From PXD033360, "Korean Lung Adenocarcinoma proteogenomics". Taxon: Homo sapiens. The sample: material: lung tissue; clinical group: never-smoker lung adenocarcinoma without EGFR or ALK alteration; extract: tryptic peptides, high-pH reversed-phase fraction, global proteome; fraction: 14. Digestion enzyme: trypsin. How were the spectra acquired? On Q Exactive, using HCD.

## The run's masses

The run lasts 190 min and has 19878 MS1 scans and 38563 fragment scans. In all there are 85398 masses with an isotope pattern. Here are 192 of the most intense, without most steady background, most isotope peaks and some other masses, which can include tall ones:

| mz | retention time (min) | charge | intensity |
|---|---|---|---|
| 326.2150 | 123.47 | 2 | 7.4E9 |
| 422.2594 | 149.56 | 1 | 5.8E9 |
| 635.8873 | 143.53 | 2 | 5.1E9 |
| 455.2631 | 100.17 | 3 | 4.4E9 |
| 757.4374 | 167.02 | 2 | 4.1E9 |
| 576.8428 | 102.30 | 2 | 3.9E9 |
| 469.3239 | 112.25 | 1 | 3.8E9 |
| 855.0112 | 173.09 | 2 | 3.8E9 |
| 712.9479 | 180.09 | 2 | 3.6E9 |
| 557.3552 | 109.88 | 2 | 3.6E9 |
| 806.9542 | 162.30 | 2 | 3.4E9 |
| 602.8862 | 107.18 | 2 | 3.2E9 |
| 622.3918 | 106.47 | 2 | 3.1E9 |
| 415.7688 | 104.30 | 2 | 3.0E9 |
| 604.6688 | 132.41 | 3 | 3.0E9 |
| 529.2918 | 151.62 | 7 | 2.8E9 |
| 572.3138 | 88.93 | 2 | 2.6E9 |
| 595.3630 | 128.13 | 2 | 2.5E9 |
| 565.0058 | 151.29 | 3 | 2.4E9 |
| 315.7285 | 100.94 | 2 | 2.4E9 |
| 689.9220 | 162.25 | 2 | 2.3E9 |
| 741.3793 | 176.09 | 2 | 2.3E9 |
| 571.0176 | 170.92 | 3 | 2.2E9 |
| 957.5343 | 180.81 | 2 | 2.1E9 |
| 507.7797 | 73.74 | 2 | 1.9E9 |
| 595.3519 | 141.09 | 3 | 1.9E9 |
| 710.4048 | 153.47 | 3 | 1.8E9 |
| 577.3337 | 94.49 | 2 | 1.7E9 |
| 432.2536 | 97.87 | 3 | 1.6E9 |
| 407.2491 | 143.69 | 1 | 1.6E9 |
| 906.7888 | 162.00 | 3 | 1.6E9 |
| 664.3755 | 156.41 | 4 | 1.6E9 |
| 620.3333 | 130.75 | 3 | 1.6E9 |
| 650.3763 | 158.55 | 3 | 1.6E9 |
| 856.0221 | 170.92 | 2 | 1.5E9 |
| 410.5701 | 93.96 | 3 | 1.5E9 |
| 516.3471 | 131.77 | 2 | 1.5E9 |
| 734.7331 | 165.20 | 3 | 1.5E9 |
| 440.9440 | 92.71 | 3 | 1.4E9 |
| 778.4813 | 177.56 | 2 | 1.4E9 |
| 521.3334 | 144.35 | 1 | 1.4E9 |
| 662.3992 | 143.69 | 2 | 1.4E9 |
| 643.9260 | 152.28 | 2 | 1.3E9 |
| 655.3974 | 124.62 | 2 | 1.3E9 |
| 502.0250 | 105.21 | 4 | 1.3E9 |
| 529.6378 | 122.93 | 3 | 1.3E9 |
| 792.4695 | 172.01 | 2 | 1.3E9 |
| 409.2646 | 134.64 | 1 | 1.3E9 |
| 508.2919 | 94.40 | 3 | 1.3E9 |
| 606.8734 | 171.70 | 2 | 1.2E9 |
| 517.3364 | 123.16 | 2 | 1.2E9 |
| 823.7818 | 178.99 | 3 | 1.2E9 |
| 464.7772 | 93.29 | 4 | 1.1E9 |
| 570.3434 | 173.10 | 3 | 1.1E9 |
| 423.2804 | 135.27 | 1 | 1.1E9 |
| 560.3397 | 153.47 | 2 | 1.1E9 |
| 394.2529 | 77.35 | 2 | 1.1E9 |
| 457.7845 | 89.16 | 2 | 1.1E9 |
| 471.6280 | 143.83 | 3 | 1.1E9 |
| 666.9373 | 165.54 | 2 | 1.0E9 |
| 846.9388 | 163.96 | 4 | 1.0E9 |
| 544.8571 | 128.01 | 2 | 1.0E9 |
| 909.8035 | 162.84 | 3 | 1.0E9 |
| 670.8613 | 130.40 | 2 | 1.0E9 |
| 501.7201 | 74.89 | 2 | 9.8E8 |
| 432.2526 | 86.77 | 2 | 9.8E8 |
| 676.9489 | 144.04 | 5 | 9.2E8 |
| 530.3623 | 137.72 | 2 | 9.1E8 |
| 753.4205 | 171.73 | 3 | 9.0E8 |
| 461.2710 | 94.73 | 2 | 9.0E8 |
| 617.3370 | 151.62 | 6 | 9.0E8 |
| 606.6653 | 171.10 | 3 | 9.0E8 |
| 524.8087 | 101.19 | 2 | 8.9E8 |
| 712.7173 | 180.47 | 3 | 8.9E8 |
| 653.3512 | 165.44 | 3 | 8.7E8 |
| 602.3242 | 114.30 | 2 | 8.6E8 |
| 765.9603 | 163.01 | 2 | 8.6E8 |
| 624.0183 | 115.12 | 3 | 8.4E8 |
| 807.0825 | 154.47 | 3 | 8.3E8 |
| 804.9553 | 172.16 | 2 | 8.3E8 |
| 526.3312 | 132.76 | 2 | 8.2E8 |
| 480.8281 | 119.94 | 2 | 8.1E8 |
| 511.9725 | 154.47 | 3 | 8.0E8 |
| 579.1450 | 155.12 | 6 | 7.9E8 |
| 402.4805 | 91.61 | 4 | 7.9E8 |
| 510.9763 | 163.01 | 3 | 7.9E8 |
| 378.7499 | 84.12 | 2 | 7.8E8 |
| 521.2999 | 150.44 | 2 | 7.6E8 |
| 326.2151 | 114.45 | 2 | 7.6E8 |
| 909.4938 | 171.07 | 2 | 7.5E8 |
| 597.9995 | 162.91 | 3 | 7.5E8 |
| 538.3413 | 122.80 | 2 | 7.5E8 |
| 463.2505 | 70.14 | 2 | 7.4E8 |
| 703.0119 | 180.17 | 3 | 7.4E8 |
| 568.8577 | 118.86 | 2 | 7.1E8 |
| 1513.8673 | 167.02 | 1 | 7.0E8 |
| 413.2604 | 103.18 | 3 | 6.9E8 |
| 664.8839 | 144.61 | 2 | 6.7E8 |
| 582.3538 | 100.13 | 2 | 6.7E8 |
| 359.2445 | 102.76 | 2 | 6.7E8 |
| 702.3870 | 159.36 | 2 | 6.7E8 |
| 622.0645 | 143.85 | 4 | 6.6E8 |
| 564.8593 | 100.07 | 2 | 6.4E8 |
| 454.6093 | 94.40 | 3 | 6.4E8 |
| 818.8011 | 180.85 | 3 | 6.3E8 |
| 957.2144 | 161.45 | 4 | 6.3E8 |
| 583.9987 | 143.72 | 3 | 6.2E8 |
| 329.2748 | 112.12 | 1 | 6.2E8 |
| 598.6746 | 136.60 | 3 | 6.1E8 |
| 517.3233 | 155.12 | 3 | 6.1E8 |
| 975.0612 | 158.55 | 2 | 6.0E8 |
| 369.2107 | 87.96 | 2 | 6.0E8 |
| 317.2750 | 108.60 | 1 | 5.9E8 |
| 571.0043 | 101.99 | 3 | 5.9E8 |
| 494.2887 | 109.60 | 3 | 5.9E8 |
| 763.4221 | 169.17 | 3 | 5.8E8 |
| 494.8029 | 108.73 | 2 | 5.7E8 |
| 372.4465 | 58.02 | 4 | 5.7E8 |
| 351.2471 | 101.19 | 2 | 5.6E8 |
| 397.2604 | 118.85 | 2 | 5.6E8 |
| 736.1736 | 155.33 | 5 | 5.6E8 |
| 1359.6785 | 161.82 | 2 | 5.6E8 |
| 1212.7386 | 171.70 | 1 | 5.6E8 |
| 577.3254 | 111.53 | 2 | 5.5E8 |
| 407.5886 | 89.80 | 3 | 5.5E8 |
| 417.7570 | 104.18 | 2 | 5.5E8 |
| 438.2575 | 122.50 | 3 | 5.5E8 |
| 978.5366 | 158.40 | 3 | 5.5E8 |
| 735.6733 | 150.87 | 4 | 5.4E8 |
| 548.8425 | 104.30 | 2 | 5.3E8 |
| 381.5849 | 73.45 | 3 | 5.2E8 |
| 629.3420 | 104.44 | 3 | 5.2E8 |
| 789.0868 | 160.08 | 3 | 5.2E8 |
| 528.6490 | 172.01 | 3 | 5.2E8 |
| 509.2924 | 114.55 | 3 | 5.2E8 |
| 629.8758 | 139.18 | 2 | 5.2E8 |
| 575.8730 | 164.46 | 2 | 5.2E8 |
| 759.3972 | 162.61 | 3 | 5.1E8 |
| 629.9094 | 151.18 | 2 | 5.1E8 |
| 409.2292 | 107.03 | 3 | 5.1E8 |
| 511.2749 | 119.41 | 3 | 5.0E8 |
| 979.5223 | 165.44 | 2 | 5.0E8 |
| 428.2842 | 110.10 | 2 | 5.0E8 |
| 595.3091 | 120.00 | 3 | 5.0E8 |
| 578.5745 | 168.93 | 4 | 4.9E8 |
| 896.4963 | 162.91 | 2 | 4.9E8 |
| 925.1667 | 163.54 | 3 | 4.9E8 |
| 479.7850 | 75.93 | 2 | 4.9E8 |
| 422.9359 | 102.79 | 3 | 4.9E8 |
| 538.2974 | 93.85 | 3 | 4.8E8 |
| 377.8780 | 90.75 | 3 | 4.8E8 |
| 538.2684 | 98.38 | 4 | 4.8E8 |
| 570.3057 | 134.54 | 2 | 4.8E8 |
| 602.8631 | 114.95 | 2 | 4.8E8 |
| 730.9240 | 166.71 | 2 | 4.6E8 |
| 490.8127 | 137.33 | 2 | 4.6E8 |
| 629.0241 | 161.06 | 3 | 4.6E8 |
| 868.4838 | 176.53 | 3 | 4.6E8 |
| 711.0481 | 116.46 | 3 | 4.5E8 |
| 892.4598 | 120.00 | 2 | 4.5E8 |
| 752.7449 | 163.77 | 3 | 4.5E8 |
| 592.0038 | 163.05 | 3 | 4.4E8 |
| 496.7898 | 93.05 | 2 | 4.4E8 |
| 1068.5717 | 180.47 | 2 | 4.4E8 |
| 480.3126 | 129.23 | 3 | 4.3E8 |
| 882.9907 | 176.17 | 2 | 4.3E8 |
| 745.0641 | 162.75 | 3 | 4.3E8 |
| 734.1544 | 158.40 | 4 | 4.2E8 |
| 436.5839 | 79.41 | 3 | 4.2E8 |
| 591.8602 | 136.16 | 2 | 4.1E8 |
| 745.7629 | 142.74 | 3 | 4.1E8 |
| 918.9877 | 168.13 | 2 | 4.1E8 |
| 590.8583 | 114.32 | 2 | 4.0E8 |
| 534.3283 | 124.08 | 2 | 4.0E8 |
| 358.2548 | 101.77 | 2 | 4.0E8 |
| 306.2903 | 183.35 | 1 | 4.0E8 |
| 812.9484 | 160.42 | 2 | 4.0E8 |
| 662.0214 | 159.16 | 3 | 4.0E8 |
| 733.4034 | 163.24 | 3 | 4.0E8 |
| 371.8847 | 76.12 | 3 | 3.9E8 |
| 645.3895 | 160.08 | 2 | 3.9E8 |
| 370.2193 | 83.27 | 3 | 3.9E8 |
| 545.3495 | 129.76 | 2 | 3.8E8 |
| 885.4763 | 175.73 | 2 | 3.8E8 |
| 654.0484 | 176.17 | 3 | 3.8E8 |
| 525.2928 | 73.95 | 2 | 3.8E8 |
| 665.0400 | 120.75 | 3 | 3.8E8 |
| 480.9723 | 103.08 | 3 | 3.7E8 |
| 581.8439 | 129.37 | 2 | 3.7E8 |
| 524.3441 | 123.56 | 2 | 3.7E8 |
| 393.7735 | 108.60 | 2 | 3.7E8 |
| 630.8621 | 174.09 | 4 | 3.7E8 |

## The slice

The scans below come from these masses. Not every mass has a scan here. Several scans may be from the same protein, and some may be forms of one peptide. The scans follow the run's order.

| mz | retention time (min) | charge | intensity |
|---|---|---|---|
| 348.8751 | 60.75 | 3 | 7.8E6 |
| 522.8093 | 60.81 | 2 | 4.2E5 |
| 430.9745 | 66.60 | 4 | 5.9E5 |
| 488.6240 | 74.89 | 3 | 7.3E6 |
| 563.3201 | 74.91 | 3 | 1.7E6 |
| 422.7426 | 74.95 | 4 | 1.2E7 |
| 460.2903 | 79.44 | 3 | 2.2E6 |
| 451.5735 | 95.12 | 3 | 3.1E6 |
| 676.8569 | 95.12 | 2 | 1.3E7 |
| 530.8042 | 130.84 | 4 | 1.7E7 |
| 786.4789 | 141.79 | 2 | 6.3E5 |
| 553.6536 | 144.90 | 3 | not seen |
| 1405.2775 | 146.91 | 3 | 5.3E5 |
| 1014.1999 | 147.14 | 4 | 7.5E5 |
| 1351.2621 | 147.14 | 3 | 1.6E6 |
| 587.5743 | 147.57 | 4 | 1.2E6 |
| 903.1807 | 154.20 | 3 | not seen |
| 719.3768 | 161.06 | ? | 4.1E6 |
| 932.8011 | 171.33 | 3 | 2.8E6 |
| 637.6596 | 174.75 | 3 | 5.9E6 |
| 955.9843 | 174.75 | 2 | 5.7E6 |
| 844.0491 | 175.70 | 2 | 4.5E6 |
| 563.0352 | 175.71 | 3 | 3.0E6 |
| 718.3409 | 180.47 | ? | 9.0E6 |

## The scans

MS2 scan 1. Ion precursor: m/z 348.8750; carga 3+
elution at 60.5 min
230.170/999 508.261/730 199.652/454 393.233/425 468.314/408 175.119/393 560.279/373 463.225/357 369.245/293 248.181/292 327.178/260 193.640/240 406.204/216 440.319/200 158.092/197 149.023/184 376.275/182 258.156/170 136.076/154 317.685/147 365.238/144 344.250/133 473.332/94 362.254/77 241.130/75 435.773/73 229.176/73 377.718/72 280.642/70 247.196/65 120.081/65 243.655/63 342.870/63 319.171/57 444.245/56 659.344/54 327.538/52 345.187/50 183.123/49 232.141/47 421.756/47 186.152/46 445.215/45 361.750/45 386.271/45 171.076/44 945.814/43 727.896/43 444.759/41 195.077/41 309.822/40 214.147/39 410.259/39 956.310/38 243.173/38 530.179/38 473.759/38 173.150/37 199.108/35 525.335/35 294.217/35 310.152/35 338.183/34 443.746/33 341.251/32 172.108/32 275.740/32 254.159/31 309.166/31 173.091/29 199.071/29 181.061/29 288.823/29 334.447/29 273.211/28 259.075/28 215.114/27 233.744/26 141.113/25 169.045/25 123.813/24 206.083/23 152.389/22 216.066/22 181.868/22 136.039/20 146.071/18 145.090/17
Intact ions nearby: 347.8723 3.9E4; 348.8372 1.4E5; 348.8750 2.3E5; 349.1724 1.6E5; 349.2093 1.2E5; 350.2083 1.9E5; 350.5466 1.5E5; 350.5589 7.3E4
Possible peptides:
1. [TMT6plex]-RVPGSSGR (almost certain)
Interpreted peaks: 230.170 [whole tag]; 468.314 [b2-NH3]; 175.119 [y1]; 560.279 [y6]; 463.225 [y5]; 193.640 [b1^2]; 406.204 [y4]; 158.092 [y1-NH3]; 280.642 [y6^2]; 342.870 [p-H2O^3]; 319.171 [y3]; 659.344 [y7]; 232.141 [y2]; 445.215 [y5-H2O]; 386.271 [b1]; 243.173 [b2^2]; 215.114 [y2-NH3]

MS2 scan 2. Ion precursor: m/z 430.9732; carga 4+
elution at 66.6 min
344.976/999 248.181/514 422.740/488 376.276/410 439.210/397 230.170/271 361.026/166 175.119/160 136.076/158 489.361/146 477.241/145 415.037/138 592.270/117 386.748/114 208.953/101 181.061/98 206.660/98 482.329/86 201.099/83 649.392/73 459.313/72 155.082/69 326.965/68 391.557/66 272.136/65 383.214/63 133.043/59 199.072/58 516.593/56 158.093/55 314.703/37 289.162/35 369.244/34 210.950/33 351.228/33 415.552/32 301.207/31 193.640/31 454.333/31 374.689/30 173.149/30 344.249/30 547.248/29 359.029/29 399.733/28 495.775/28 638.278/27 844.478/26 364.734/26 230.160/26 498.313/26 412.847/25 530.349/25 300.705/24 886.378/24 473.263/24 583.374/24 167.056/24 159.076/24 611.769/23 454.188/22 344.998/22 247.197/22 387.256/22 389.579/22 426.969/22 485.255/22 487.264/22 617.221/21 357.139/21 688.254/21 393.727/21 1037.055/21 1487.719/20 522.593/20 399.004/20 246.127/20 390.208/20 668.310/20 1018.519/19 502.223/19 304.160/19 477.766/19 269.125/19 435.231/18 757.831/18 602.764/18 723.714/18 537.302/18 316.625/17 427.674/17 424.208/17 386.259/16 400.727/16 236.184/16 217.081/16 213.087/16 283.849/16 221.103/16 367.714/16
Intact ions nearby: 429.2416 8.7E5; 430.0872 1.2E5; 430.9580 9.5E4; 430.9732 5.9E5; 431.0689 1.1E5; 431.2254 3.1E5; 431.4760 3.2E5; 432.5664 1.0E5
Possible peptides:
1. [TMT6plex]-RIETDERDSTNR (almost certain)
Interpreted peaks: 422.740 [b5^2]; 439.210 [y7^2]; 230.170 [whole tag]; 175.119 [y1]; 477.241 [y4]; 592.270 [y5]; 482.329 [b2-NH3]; 272.136 [y2-NH3]; 158.093 [y1-NH3]; 314.703 [b3^2]; 289.162 [y2]; 415.552 [b8^3]; 193.640 [b1^2]; 374.689 [y6^2]; 547.248 [y9^2]; 844.478 [b5]; 611.769 [y10^2]; 487.264 [b6^2]; 390.208 [y3]; 668.310 [y11^2]; 502.223 [int. TDER]; 602.764 [y10-H2O^2]

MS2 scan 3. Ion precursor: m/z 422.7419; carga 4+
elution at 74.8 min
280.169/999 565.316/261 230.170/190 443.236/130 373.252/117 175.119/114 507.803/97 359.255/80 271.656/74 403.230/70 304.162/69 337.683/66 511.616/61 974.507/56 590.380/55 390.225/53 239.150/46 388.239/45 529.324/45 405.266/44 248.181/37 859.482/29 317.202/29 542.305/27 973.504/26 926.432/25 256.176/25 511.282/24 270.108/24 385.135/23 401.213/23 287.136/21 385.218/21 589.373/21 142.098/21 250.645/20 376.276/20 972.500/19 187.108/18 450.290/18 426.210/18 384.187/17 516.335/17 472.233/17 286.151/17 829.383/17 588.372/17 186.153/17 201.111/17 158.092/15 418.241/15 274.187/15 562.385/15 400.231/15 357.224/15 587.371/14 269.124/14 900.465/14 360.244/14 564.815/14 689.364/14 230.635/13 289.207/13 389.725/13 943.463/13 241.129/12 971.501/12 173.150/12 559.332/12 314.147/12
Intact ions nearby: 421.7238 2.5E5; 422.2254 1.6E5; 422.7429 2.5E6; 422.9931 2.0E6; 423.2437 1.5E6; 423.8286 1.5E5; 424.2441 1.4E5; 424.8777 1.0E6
Possible peptides:
1. [TMT6plex]-SAK[TMT6plex]PGDDVRER (almost certain)
Interpreted peaks: 280.169 [y4^2]; 565.316 [b7^2]; 230.170 [whole tag]; 443.236 [y3-NH3]; 373.252 [b3^2]; 175.119 [y1]; 507.803 [b6^2]; 271.656 [y4-NH3^2]; 304.162 [y2]; 337.683 [y5^2]; 388.239 [b2]; 317.202 [b1]; 542.305 [y4-NH3]; 926.432 [y8-NH3]; 256.176 [int. VR]; 270.108 [int. PGD]; 385.135 [int. PGDD]; 287.136 [y2-NH3]; 385.218 [int. VRE]; 450.290 [b5^2]; 472.233 [y8^2]; 286.151 [y2-H2O]; 829.383 [y7-NH3]; 158.092 [y1-NH3]; 418.241 [p-H2O^4]; 360.244 [a2]; 230.635 [y3^2]; 289.207 [a1]; 943.463 [y8]; 559.332 [y4]

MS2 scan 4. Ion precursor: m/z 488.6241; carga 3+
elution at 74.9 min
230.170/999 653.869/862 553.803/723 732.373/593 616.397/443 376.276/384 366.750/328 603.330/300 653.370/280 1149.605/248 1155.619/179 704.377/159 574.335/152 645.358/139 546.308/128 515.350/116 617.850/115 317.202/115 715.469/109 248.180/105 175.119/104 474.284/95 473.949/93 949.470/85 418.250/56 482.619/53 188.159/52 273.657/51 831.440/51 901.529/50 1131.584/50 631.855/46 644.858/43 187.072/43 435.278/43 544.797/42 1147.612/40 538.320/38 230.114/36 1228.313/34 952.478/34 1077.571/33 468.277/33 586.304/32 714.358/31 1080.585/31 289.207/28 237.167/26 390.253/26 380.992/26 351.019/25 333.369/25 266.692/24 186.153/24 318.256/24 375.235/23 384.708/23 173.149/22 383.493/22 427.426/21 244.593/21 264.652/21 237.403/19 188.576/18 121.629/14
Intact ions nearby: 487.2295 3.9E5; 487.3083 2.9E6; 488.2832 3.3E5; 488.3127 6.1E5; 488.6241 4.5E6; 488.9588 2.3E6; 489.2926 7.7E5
Possible peptides:
1. [TMT6plex]-STQGEVTRK[TMT6plex] (almost certain)
Interpreted peaks: 230.170 [whole tag]; 732.373 [b5]; 616.397 [y3-NH3]; 376.276 [y1]; 366.750 [y4^2]; 603.330 [b4]; 704.377 [a5]; 574.335 [y8^2]; 546.308 [b3]; 515.350 [y2-NH3]; 317.202 [b1]; 715.469 [y4-NH3]; 418.250 [b2]; 482.619 [p-H2O^3]; 831.440 [b6]; 901.529 [y6-NH3]; 544.797 [b8^2]; 586.304 [b4-NH3]; 714.358 [b5-H2O]; 289.207 [a1]; 390.253 [a2]; 266.692 [y2^2]

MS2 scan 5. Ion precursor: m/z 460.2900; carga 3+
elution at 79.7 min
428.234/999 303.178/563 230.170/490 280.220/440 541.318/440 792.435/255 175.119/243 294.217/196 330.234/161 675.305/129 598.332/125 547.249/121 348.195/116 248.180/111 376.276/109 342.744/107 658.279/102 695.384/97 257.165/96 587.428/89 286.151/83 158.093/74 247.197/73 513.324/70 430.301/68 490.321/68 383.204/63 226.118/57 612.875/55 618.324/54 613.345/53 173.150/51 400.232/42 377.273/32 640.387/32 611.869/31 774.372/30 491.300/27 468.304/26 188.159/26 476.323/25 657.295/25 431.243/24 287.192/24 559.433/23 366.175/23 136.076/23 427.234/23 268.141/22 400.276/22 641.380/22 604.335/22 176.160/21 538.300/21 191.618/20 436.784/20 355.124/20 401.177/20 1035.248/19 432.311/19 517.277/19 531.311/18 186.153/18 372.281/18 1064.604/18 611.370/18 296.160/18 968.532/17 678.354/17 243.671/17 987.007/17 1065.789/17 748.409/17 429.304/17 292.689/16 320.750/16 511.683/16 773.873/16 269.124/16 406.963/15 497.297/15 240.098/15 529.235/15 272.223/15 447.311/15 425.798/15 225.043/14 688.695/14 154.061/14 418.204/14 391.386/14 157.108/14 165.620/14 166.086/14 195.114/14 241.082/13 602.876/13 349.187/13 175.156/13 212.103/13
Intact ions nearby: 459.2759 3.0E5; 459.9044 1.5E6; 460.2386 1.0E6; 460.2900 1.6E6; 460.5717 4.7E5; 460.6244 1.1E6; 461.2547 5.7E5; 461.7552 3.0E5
Possible peptides:
1. [TMT6plex]-K[TMT6plex]PPPTPQR (almost certain)
Interpreted peaks: 303.178 [y2]; 230.170 [whole tag]; 792.435 [y7]; 175.119 [y1]; 294.217 [b1^2]; 598.332 [y5]; 348.195 [y6^2]; 342.744 [b2^2]; 695.384 [y6]; 587.428 [b1]; 286.151 [y2-NH3]; 158.093 [y1-NH3]; 490.321 [b5^2]; 383.204 [y3-NH3]; 618.324 [int. PPPTPQ]; 400.232 [y3]; 559.433 [a1]; 296.160 [int. PPT]; 678.354 [y6-NH3]; 157.108 [y1-H2O]; 602.876 [b7^2]

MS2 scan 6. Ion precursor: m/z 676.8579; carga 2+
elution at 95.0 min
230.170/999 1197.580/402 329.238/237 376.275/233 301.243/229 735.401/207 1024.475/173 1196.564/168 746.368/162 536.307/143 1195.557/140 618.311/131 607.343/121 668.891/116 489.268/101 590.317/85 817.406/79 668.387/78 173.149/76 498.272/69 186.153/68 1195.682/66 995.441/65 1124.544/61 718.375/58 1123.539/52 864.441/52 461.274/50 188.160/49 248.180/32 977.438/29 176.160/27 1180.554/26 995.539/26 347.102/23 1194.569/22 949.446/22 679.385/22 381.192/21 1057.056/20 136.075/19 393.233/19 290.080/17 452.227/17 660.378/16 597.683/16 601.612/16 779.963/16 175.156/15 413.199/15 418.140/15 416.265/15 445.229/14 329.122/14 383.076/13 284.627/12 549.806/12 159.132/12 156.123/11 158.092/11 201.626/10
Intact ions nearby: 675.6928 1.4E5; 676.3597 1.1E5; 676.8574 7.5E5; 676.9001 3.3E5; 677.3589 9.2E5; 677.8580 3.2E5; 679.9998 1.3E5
Possible peptides:
1. [TMT6plex]-VC[Carbamidomethyl]EGAAC[Carbamidomethyl]K[TMT6plex] (almost certain)
Interpreted peaks: 230.170 [whole tag]; 329.238 [b1]; 376.275 [y1]; 301.243 [a1]; 735.401 [y5]; 1024.475 [y7]; 746.368 [b5]; 536.307 [y2]; 618.311 [b3]; 607.343 [y3]; 489.268 [b2]; 590.317 [a3]; 817.406 [b6]; 718.375 [y5-NH3]; 864.441 [y6]; 461.274 [a2]; 977.438 [b7]; 347.102 [int. C[Carbamidomethyl]EG]; 949.446 [a7]; 290.080 [int. C[Carbamidomethyl]E]; 418.140 [int. C[Carbamidomethyl]EGA]

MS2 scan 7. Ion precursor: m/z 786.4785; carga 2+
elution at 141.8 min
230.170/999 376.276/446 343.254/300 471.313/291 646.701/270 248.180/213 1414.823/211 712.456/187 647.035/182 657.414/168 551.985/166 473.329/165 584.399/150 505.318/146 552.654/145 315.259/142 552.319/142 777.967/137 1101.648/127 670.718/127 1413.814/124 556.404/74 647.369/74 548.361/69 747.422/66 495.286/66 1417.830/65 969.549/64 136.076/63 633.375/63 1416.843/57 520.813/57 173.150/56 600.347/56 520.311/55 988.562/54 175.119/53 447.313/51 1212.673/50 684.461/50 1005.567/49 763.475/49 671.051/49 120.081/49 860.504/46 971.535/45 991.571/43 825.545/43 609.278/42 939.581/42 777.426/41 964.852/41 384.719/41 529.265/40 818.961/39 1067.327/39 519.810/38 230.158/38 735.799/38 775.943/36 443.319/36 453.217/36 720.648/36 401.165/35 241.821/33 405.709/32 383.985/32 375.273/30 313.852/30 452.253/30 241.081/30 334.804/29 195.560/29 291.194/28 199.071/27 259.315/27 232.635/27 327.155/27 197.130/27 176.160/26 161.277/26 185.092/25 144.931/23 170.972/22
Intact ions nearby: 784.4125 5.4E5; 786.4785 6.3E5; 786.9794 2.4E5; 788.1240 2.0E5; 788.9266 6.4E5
Possible peptides:
1. [TMT6plex]-LQLQLNQEK[TMT6plex] (almost certain)
Interpreted peaks: 230.170 [whole tag]; 376.276 [y1]; 343.254 [b1]; 471.313 [b2]; 712.456 [b4]; 584.399 [b3]; 505.318 [y2]; 315.259 [a1]; 777.967 [p-NH3^2]; 1101.648 [y7]; 556.404 [a3]; 747.422 [y4]; 633.375 [y3]; 988.562 [y6]; 1212.673 [y8-NH3]; 684.461 [a4]; 860.504 [y5]; 971.535 [y6-NH3]; 825.545 [b5]; 939.581 [b6]; 443.319 [a2]

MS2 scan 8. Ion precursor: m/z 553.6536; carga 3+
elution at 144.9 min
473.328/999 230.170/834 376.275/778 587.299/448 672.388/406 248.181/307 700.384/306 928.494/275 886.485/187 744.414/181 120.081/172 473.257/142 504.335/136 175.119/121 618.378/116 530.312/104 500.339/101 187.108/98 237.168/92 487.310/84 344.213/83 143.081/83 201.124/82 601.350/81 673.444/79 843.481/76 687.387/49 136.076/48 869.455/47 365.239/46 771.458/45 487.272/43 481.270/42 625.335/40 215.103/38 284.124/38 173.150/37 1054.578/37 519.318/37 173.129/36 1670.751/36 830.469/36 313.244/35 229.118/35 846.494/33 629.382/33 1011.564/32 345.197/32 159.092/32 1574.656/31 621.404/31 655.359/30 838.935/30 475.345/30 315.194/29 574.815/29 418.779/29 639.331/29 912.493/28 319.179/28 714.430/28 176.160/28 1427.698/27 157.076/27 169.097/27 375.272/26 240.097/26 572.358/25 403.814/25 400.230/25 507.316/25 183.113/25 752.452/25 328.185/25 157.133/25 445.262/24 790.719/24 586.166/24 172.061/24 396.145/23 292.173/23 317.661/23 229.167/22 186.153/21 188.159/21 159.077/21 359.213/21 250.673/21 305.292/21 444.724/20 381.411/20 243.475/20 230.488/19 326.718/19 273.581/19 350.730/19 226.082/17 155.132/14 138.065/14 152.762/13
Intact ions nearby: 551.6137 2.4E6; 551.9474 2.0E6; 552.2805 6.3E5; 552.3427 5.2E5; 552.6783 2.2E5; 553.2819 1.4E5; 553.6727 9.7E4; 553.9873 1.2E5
Possible peptides:
1. [TMT6plex]-NENLLDLNQK[TMT6plex] (almost certain)
Interpreted peaks: 230.170 [whole tag]; 376.275 [y1]; 587.299 [b3]; 672.388 [a4]; 700.384 [b4]; 928.494 [b6]; 473.257 [b2]; 504.335 [y2]; 618.378 [y3]; 487.310 [y2-NH3]; 344.213 [b1]; 601.350 [y3-NH3]; 846.494 [y5]; 714.430 [y4-NH3]; 445.262 [a2]

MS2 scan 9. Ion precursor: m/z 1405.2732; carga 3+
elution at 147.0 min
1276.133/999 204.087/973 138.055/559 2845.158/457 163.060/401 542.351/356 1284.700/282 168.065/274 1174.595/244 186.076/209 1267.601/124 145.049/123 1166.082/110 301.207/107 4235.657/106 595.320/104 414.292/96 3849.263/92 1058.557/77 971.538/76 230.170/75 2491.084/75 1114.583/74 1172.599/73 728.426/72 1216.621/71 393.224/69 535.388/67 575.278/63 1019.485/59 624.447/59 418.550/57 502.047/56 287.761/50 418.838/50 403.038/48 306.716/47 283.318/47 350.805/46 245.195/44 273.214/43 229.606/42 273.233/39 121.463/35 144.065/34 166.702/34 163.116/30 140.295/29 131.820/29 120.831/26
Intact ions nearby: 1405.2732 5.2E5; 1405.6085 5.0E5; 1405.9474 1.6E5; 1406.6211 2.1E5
Possible peptides:
1. [TMT6plex]-ALQWNAGSGGLPEN[Glycan:HexNAc2Hex9]ETTFAR picked at isotope +1 (highly likely)
Interpreted peaks: 1276.133 [Y1^2]; 204.087 [HexNAc oxonium]; 138.055 [HexNAc fragment oxonium]; 542.351 [b3]; 1284.700 [b11]; 168.065 [HexNAc-2H2O oxonium]; 1174.595 [Y0^2]; 186.076 [HexNAc-H2O oxonium]; 301.207 [b1]; 595.320 [y5]; 414.292 [b2]; 230.170 [whole tag]; 1114.583 [b9]; 728.426 [b4]; 393.224 [y3]; 273.214 [a1]; 144.065 [HexNAc fragment oxonium]

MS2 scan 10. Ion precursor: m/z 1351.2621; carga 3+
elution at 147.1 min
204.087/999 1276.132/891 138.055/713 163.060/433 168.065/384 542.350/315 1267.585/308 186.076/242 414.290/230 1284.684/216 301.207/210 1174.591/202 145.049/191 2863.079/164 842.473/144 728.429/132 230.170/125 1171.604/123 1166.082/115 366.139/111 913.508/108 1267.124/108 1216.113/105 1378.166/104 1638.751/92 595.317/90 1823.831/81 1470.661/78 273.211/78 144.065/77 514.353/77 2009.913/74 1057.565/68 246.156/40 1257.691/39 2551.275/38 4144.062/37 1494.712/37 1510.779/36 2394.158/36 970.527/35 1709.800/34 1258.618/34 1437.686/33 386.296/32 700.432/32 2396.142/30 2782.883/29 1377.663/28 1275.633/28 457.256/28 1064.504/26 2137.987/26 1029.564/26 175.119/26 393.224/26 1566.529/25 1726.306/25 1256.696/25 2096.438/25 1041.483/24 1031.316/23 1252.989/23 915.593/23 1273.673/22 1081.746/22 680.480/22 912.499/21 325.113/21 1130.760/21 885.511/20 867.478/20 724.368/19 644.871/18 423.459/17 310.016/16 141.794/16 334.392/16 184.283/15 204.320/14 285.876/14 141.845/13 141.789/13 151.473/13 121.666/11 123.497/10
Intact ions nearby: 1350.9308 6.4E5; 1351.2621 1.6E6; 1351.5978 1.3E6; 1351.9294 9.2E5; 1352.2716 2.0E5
Possible peptides:
1. [TMT6plex]-ALQWNAGSGGLPEN[Glycan:HexNAc2Hex8]ETTFAR picked at isotope +1 (highly likely)
Interpreted peaks: 204.087 [HexNAc oxonium]; 1276.132 [Y1^2]; 138.055 [HexNAc fragment oxonium]; 168.065 [HexNAc-2H2O oxonium]; 542.350 [b3]; 186.076 [HexNAc-H2O oxonium]; 414.290 [b2]; 1284.684 [b11]; 301.207 [b1]; 1174.591 [Y0^2]; 842.473 [b5]; 728.429 [b4]; 230.170 [whole tag]; 1171.604 [b10]; 366.139 [HexHexNAc oxonium]; 913.508 [b6]; 1378.166 [Y2^2 M+1]; 595.317 [y5]; 273.211 [a1]; 144.065 [HexNAc fragment oxonium]; 514.353 [a3]; 1057.565 [b8]; 246.156 [y2]; 1257.691 [a11 M+1]; 2551.275 [Y1]; 1510.779 [b13]; 970.527 [b7]; 386.296 [a2]; 700.432 [a4]; 1377.663 [Y2^2]; 1064.504 [y9]; 1029.564 [a8]; 175.119 [y1]; 393.224 [y3]; 1256.696 [a11]; 885.511 [a6]; 724.368 [y6]

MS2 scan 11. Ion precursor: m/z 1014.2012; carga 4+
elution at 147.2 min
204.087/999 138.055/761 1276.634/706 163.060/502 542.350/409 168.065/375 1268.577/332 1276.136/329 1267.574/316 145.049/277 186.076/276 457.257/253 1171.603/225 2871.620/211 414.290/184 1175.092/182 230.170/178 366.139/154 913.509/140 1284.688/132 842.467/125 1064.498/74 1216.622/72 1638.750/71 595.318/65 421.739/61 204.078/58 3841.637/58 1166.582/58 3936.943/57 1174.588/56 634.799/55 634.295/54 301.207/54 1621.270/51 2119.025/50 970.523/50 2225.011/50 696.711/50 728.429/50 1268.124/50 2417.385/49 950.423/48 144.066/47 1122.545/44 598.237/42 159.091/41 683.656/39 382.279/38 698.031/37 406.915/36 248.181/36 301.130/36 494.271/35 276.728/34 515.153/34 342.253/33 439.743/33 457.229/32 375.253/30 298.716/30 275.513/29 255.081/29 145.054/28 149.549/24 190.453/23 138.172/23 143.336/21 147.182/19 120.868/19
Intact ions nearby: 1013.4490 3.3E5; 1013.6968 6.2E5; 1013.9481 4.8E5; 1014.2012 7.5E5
Possible peptides:
1. [TMT6plex]-ALQWNAGSGGLPENETTFAR plus an N-glycan near 1705 Da; its composition is open, taking the precursor as the M+1 isotope peak (highly likely)
Interpreted peaks: 204.087 [HexNAc oxonium]; 138.055 [HexNAc fragment oxonium]; 1276.634 [Y1^2 M+1]; 542.350 [b3]; 168.065 [HexNAc-2H2O oxonium]; 1276.136 [Y1^2]; 186.076 [HexNAc-H2O oxonium]; 1171.603 [b10]; 414.290 [b2]; 230.170 [whole tag]; 366.139 [HexHexNAc oxonium]; 913.509 [b6]; 1284.688 [b11]; 842.467 [b5]; 1064.498 [y9]; 595.318 [y5]; 1174.588 [Y0^2]; 301.207 [b1]; 970.523 [b7]; 728.429 [b4]; 950.423 [y8-NH3]; 144.066 [HexNAc fragment oxonium]; 159.091 [imm W]; 301.130 [int. WN]; 494.271 [y4]

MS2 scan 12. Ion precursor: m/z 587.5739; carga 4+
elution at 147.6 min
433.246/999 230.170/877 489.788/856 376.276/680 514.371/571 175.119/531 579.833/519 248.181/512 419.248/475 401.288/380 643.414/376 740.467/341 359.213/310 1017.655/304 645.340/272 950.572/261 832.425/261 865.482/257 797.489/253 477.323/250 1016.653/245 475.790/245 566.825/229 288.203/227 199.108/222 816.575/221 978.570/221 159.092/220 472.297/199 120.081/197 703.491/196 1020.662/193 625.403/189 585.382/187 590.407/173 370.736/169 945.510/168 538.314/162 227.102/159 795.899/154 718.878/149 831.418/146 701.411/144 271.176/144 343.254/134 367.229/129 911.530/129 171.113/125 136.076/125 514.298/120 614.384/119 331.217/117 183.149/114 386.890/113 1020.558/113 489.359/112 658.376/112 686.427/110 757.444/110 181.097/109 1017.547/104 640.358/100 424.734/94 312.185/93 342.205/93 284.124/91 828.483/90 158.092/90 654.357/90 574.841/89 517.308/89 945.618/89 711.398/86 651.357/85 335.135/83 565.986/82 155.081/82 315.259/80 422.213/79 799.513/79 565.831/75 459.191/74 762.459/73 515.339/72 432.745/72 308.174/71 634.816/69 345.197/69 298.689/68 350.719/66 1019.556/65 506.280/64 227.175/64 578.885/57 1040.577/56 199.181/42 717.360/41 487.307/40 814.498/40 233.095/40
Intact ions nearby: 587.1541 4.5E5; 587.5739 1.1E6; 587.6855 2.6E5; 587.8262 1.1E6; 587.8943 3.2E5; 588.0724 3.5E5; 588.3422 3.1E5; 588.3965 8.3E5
Possible peptides:
1. [TMT6plex]-DRNLHIPTMENGPELILR (almost certain)
Interpreted peaks: 433.246 [b5^2]; 230.170 [whole tag]; 489.788 [b6^2]; 514.371 [y4]; 175.119 [y1]; 579.833 [b8-H2O^2]; 401.288 [y3]; 643.414 [y5]; 740.467 [y6]; 359.213 [b7^3]; 950.572 [a6]; 865.482 [b5]; 797.489 [y7]; 288.203 [y2]; 199.108 [int. PT]; 978.570 [b6]; 625.403 [y5-H2O]; 370.736 [y6^2]; 538.314 [b7^2]; 227.102 [int. PE]; 795.899 [b12-NH3^2]; 718.878 [b10^2]; 271.176 [y2-NH3]; 911.530 [y8]; 171.113 [int. PT-CO]; 181.097 [int. PT-H2O]; 424.734 [b5-NH3^2]; 284.124 [int. GPE]; 158.092 [y1-NH3]; 654.357 [b9^2]; 711.398 [b4-NH3]; 155.081 [int. GP]; 459.191 [int. PTME]; 308.174 [b3^2]; 345.197 [b1]; 227.175 [int. LI]; 1040.577 [y9]; 199.181 [int. LI-CO]; 233.095 [int. TM]

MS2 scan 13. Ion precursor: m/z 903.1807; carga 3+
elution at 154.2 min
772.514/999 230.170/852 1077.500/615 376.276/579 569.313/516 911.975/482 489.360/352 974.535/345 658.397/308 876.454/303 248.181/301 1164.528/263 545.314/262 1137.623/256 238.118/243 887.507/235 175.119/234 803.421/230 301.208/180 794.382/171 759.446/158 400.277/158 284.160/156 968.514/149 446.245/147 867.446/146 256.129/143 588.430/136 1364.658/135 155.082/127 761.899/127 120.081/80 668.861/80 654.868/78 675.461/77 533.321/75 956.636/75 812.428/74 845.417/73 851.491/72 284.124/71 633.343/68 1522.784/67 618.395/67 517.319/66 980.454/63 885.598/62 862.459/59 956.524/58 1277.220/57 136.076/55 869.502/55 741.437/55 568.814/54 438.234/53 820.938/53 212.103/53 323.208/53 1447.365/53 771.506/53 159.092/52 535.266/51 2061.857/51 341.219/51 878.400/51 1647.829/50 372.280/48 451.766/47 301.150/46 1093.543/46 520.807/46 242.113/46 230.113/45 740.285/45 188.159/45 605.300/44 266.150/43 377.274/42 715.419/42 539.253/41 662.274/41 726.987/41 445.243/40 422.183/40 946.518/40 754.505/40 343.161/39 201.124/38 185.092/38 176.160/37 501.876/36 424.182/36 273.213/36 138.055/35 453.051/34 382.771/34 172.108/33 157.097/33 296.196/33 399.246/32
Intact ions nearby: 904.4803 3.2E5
Possible peptides:
1. [TMT6plex]-AVGPSRAPGDQAWTQALPSVIK[TMT6plex] (almost certain)
Interpreted peaks: 772.514 [y5]; 230.170 [whole tag]; 376.276 [y1]; 569.313 [b10^2]; 911.975 [b16^2]; 489.360 [y2]; 876.454 [b15^2]; 1137.623 [b10]; 803.421 [b14-H2O^2]; 301.208 [b1]; 400.277 [b2]; 284.160 [int. PSV]; 968.514 [b17^2]; 867.446 [b15-H2O^2]; 588.430 [y3]; 155.082 [int. GP]; 761.899 [b13^2]; 668.861 [b12^2]; 675.461 [y4]; 956.636 [y7]; 812.428 [b14^2]; 851.491 [b7-NH3]; 633.343 [b11^2]; 1522.784 [b13]; 885.598 [y6]; 212.103 [int. TQ-H2O]; 159.092 [imm W]; 372.280 [a2]; 301.150 [int. TQA]; 242.113 [int. GPS]; 230.113 [int. TQ]; 266.150 [int. PSV-H2O]; 754.505 [y5-H2O]; 185.092 [int. PS]; 273.213 [a1]; 157.097 [int. VG]; 399.246 [b6^2]

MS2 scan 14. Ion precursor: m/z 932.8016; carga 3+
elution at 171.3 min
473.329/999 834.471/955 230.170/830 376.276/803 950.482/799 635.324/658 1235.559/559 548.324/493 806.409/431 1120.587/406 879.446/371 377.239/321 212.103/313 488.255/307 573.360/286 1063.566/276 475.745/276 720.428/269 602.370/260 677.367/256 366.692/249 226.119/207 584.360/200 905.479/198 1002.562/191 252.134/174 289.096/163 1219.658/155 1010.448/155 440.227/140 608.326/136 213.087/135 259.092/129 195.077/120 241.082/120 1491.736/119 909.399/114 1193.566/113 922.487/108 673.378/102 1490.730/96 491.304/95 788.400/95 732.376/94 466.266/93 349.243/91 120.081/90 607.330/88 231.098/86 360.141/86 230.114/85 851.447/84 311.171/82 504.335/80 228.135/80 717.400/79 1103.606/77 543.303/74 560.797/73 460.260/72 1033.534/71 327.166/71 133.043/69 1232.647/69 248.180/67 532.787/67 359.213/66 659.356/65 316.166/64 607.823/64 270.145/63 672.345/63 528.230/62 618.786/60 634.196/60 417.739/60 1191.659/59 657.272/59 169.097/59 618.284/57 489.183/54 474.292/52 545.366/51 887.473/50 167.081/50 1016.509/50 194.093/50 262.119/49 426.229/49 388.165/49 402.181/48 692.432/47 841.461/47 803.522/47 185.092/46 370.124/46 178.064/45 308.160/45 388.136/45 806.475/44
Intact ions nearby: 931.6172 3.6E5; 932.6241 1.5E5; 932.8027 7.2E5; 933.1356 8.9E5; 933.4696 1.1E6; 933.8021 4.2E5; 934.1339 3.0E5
Possible peptides:
1. [TMT6plex]-FPVFNPATEEELC[Carbamidomethyl]QVEEGDK[TMT6plex] (almost certain)
Interpreted peaks: 834.471 [b5]; 230.170 [whole tag]; 376.276 [y1]; 548.324 [y3]; 806.409 [y5]; 377.239 [b1]; 573.360 [b3]; 720.428 [b4]; 677.367 [y4]; 905.479 [y6]; 1002.562 [b7]; 252.134 [int. PAT-H2O]; 1491.736 [b11 M+1]; 1193.566 [y8]; 1490.730 [b11]; 491.304 [y2]; 788.400 [y5-H2O]; 349.243 [a1]; 120.081 [imm F]; 360.141 [int. TEE]; 1103.606 [b8]; 1033.534 [y7]; 133.043 [imm C(cam)]; 1232.647 [b9]; 659.356 [y4-H2O]; 270.145 [int. PAT]; 528.230 [int. PATEE]; 657.272 [int. PATEEE]; 489.183 [int. TEEE]; 474.292 [b2]; 545.366 [a3]; 887.473 [y6-H2O]; 1016.509 [y7-NH3]; 388.165 [int. C[Carbamidomethyl]QV]; 402.181 [int. LC[Carbamidomethyl]Q]; 692.432 [a4]; 370.124 [int. EEE-H2O]; 388.136 [int. EEE]; 806.475 [a5]

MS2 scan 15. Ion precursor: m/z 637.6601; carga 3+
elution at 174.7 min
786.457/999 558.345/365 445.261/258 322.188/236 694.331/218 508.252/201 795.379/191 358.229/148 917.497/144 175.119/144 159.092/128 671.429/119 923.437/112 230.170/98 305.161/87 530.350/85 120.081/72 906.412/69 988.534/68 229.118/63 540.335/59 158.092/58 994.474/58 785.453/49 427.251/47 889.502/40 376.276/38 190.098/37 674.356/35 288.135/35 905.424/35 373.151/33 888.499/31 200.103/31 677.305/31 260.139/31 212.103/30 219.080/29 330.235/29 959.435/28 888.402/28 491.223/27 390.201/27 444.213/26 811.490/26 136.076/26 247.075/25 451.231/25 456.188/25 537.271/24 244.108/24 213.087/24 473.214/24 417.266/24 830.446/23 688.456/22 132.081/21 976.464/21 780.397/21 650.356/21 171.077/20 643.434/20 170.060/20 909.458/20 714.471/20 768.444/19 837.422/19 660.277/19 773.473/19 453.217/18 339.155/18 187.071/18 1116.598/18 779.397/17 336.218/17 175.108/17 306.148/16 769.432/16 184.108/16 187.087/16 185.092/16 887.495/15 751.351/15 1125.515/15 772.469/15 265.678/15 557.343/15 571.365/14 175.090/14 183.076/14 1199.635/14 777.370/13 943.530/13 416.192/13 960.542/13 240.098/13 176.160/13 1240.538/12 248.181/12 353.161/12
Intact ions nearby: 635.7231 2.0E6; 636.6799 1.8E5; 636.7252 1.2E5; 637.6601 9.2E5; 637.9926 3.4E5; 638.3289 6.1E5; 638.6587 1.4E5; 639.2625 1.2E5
Possible peptides:
1. [TMT6plex]-QSLLDMAQTWGEFR (almost certain)
Interpreted peaks: 786.457 [b5]; 558.345 [b3]; 445.261 [b2]; 322.188 [y2]; 694.331 [y5]; 508.252 [y4]; 795.379 [y6]; 358.229 [b1]; 917.497 [b6]; 175.119 [y1]; 159.092 [imm W]; 671.429 [b4]; 923.437 [y7]; 230.170 [whole tag]; 305.161 [y2-NH3]; 530.350 [a3]; 120.081 [imm F]; 906.412 [y7-NH3]; 988.534 [b7]; 229.118 [int. LD]; 540.335 [b3-H2O]; 158.092 [y1-NH3]; 994.474 [y8]; 427.251 [b2-H2O]; 889.502 [a6]; 288.135 [int. TW]; 905.424 [y7-H2O]; 373.151 [int. WGE]; 200.103 [int. AQ]; 260.139 [int. TW-CO]; 219.080 [int. DM-CO]; 330.235 [a1]; 491.223 [y4-NH3]; 247.075 [int. DM]; 451.231 [y3]; 244.108 [int. WG]; 473.214 [int. QTWG]; 417.266 [a2]; 976.464 [y8-H2O]; 643.434 [a4]; 768.444 [b5-H2O]; 453.217 [y7-H2O^2]; 339.155 [y5-NH3^2]; 187.071 [int. GE]; 1116.598 [b8]; 769.432 [b5-NH3]; 1125.515 [y9]; 1199.635 [b9-H2O]; 777.370 [y13^2]; 416.192 [int. QTW]; 960.542 [a7]; 1240.538 [y10]

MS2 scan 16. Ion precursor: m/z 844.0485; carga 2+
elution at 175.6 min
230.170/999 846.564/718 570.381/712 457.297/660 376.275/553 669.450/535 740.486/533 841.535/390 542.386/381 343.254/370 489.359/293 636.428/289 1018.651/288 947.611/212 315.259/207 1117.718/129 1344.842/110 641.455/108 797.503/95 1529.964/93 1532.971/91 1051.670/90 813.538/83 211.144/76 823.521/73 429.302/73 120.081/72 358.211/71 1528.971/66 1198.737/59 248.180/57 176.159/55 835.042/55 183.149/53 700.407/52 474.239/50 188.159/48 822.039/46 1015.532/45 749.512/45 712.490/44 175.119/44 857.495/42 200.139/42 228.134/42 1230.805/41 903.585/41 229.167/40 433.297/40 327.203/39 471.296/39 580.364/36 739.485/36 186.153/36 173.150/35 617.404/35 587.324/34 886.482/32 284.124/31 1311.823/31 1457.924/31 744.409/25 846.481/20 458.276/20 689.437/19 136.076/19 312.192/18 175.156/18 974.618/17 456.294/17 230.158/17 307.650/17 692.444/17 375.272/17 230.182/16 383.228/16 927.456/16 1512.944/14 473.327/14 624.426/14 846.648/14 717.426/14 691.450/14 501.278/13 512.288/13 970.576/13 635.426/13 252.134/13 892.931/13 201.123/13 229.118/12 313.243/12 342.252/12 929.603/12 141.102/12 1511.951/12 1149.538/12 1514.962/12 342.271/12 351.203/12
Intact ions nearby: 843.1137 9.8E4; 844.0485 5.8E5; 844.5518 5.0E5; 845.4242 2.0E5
Possible peptides:
1. [TMT6plex]-LNLVATPLFLK[TMT6plex] (almost certain)
Interpreted peaks: 230.170 [whole tag]; 846.564 [y5]; 570.381 [b3]; 457.297 [b2]; 376.275 [y1]; 669.450 [b4]; 740.486 [b5]; 841.535 [b6]; 542.386 [a3]; 343.254 [b1]; 489.359 [y2]; 636.428 [y3]; 1018.651 [y7]; 947.611 [y6]; 315.259 [a1]; 1117.718 [y8]; 1344.842 [y10]; 641.455 [a4]; 1051.670 [b8]; 813.538 [a6]; 211.144 [int. PL]; 823.521 [b6-H2O]; 429.302 [a2]; 120.081 [imm F]; 358.211 [int. PLF]; 1198.737 [b9]; 835.042 [p-H2O^2]; 183.149 [int. PL-CO]; 749.512 [y4]; 712.490 [a5]; 200.139 [int. NL-CO]; 228.134 [int. NL]; 1230.805 [y9]; 327.203 [int. NLV]; 471.296 [int. PLFL]; 1311.823 [b10]; 312.192 [int. TPL]; 383.228 [int. ATPL]; 929.603 [y6-H2O]

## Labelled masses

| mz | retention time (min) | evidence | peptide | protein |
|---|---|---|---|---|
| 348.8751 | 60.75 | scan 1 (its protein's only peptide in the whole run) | [TMT6plex]-RVPGSSGR | OXSR1 (rests on one peptide) |
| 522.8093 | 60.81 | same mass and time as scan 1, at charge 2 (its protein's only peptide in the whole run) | [TMT6plex]-RVPGSSGR | OXSR1 (rests on one peptide) |
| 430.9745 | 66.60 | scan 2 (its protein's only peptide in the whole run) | [TMT6plex]-RIETDERDSTNR | GTF2E1 (rests on one peptide) |
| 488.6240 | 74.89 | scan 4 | [TMT6plex]-STQGEVTRK[TMT6plex] | ICAM1 |
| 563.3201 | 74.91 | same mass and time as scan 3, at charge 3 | [TMT6plex]-SAK[TMT6plex]PGDDVRER | OXCT1 |
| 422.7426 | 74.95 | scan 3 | [TMT6plex]-SAK[TMT6plex]PGDDVRER | OXCT1 |
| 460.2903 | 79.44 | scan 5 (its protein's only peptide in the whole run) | [TMT6plex]-K[TMT6plex]PPPTPQR | RAPH1 (rests on one peptide) |
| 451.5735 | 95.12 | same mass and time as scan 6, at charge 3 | [TMT6plex]-VC[Carbamidomethyl]EGAAC[Carbamidomethyl]K[TMT6plex] | C5 |
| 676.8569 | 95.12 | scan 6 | [TMT6plex]-VC[Carbamidomethyl]EGAAC[Carbamidomethyl]K[TMT6plex] | C5 |
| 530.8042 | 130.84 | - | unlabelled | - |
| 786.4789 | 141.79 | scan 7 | [TMT6plex]-LQLQLNQEK[TMT6plex] | BLTP2 |
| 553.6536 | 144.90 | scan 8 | [TMT6plex]-NENLLDLNQK[TMT6plex] | BLTP2 |
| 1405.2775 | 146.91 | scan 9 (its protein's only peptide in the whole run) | [TMT6plex]-ALQWNAGSGGLPEN[Glycan:HexNAc2Hex9]ETTFAR picked at isotope +1 | ARSD (rests on one peptide) |
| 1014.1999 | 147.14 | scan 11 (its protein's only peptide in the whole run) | [TMT6plex]-ALQWNAGSGGLPENETTFAR carrying about 1705 Da of N-glycan of unsettled composition, taking the precursor as the M+1 isotope peak | ARSD (rests on one peptide) |
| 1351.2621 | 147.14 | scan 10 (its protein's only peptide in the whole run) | [TMT6plex]-ALQWNAGSGGLPEN[Glycan:HexNAc2Hex8]ETTFAR picked at isotope +1 | ARSD (rests on one peptide) |
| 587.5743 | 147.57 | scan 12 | [TMT6plex]-DRNLHIPTMENGPELILR | BCAT2 |
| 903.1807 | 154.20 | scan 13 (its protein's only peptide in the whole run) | [TMT6plex]-AVGPSRAPGDQAWTQALPSVIK[TMT6plex] | DGLUCY (or a close relative) (rests on one peptide) |
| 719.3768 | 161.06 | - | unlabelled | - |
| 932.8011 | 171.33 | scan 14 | [TMT6plex]-FPVFNPATEEELC[Carbamidomethyl]QVEEGDK[TMT6plex] | ALDH1A1 |
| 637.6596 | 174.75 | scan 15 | [TMT6plex]-QSLLDMAQTWGEFR | BCAT2 |
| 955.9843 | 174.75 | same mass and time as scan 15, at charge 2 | [TMT6plex]-QSLLDMAQTWGEFR | BCAT2 |
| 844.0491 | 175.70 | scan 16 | [TMT6plex]-LNLVATPLFLK[TMT6plex] | C5 |
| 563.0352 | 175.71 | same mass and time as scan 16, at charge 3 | [TMT6plex]-LNLVATPLFLK[TMT6plex] | C5 |
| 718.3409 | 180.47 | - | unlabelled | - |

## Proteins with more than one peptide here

- Scans 6 and 16: 2 peptides of Complement C5 (C5, P01031). These scans cover residues 354-364 and 1519-1526 of its 1676 residues.
- Scans 7 and 8: 2 peptides of Bridge-like lipid transfer protein family member 2 (BLTP2, Q14667). These scans cover residues 1848-1866 of its 2235 residues.
- Scans 12 and 15: 2 peptides of Branched-chain-amino-acid aminotransferase, mitochondrial (BCAT2, O15382). These scans cover residues 299-312 and 354-371 of its 392 residues.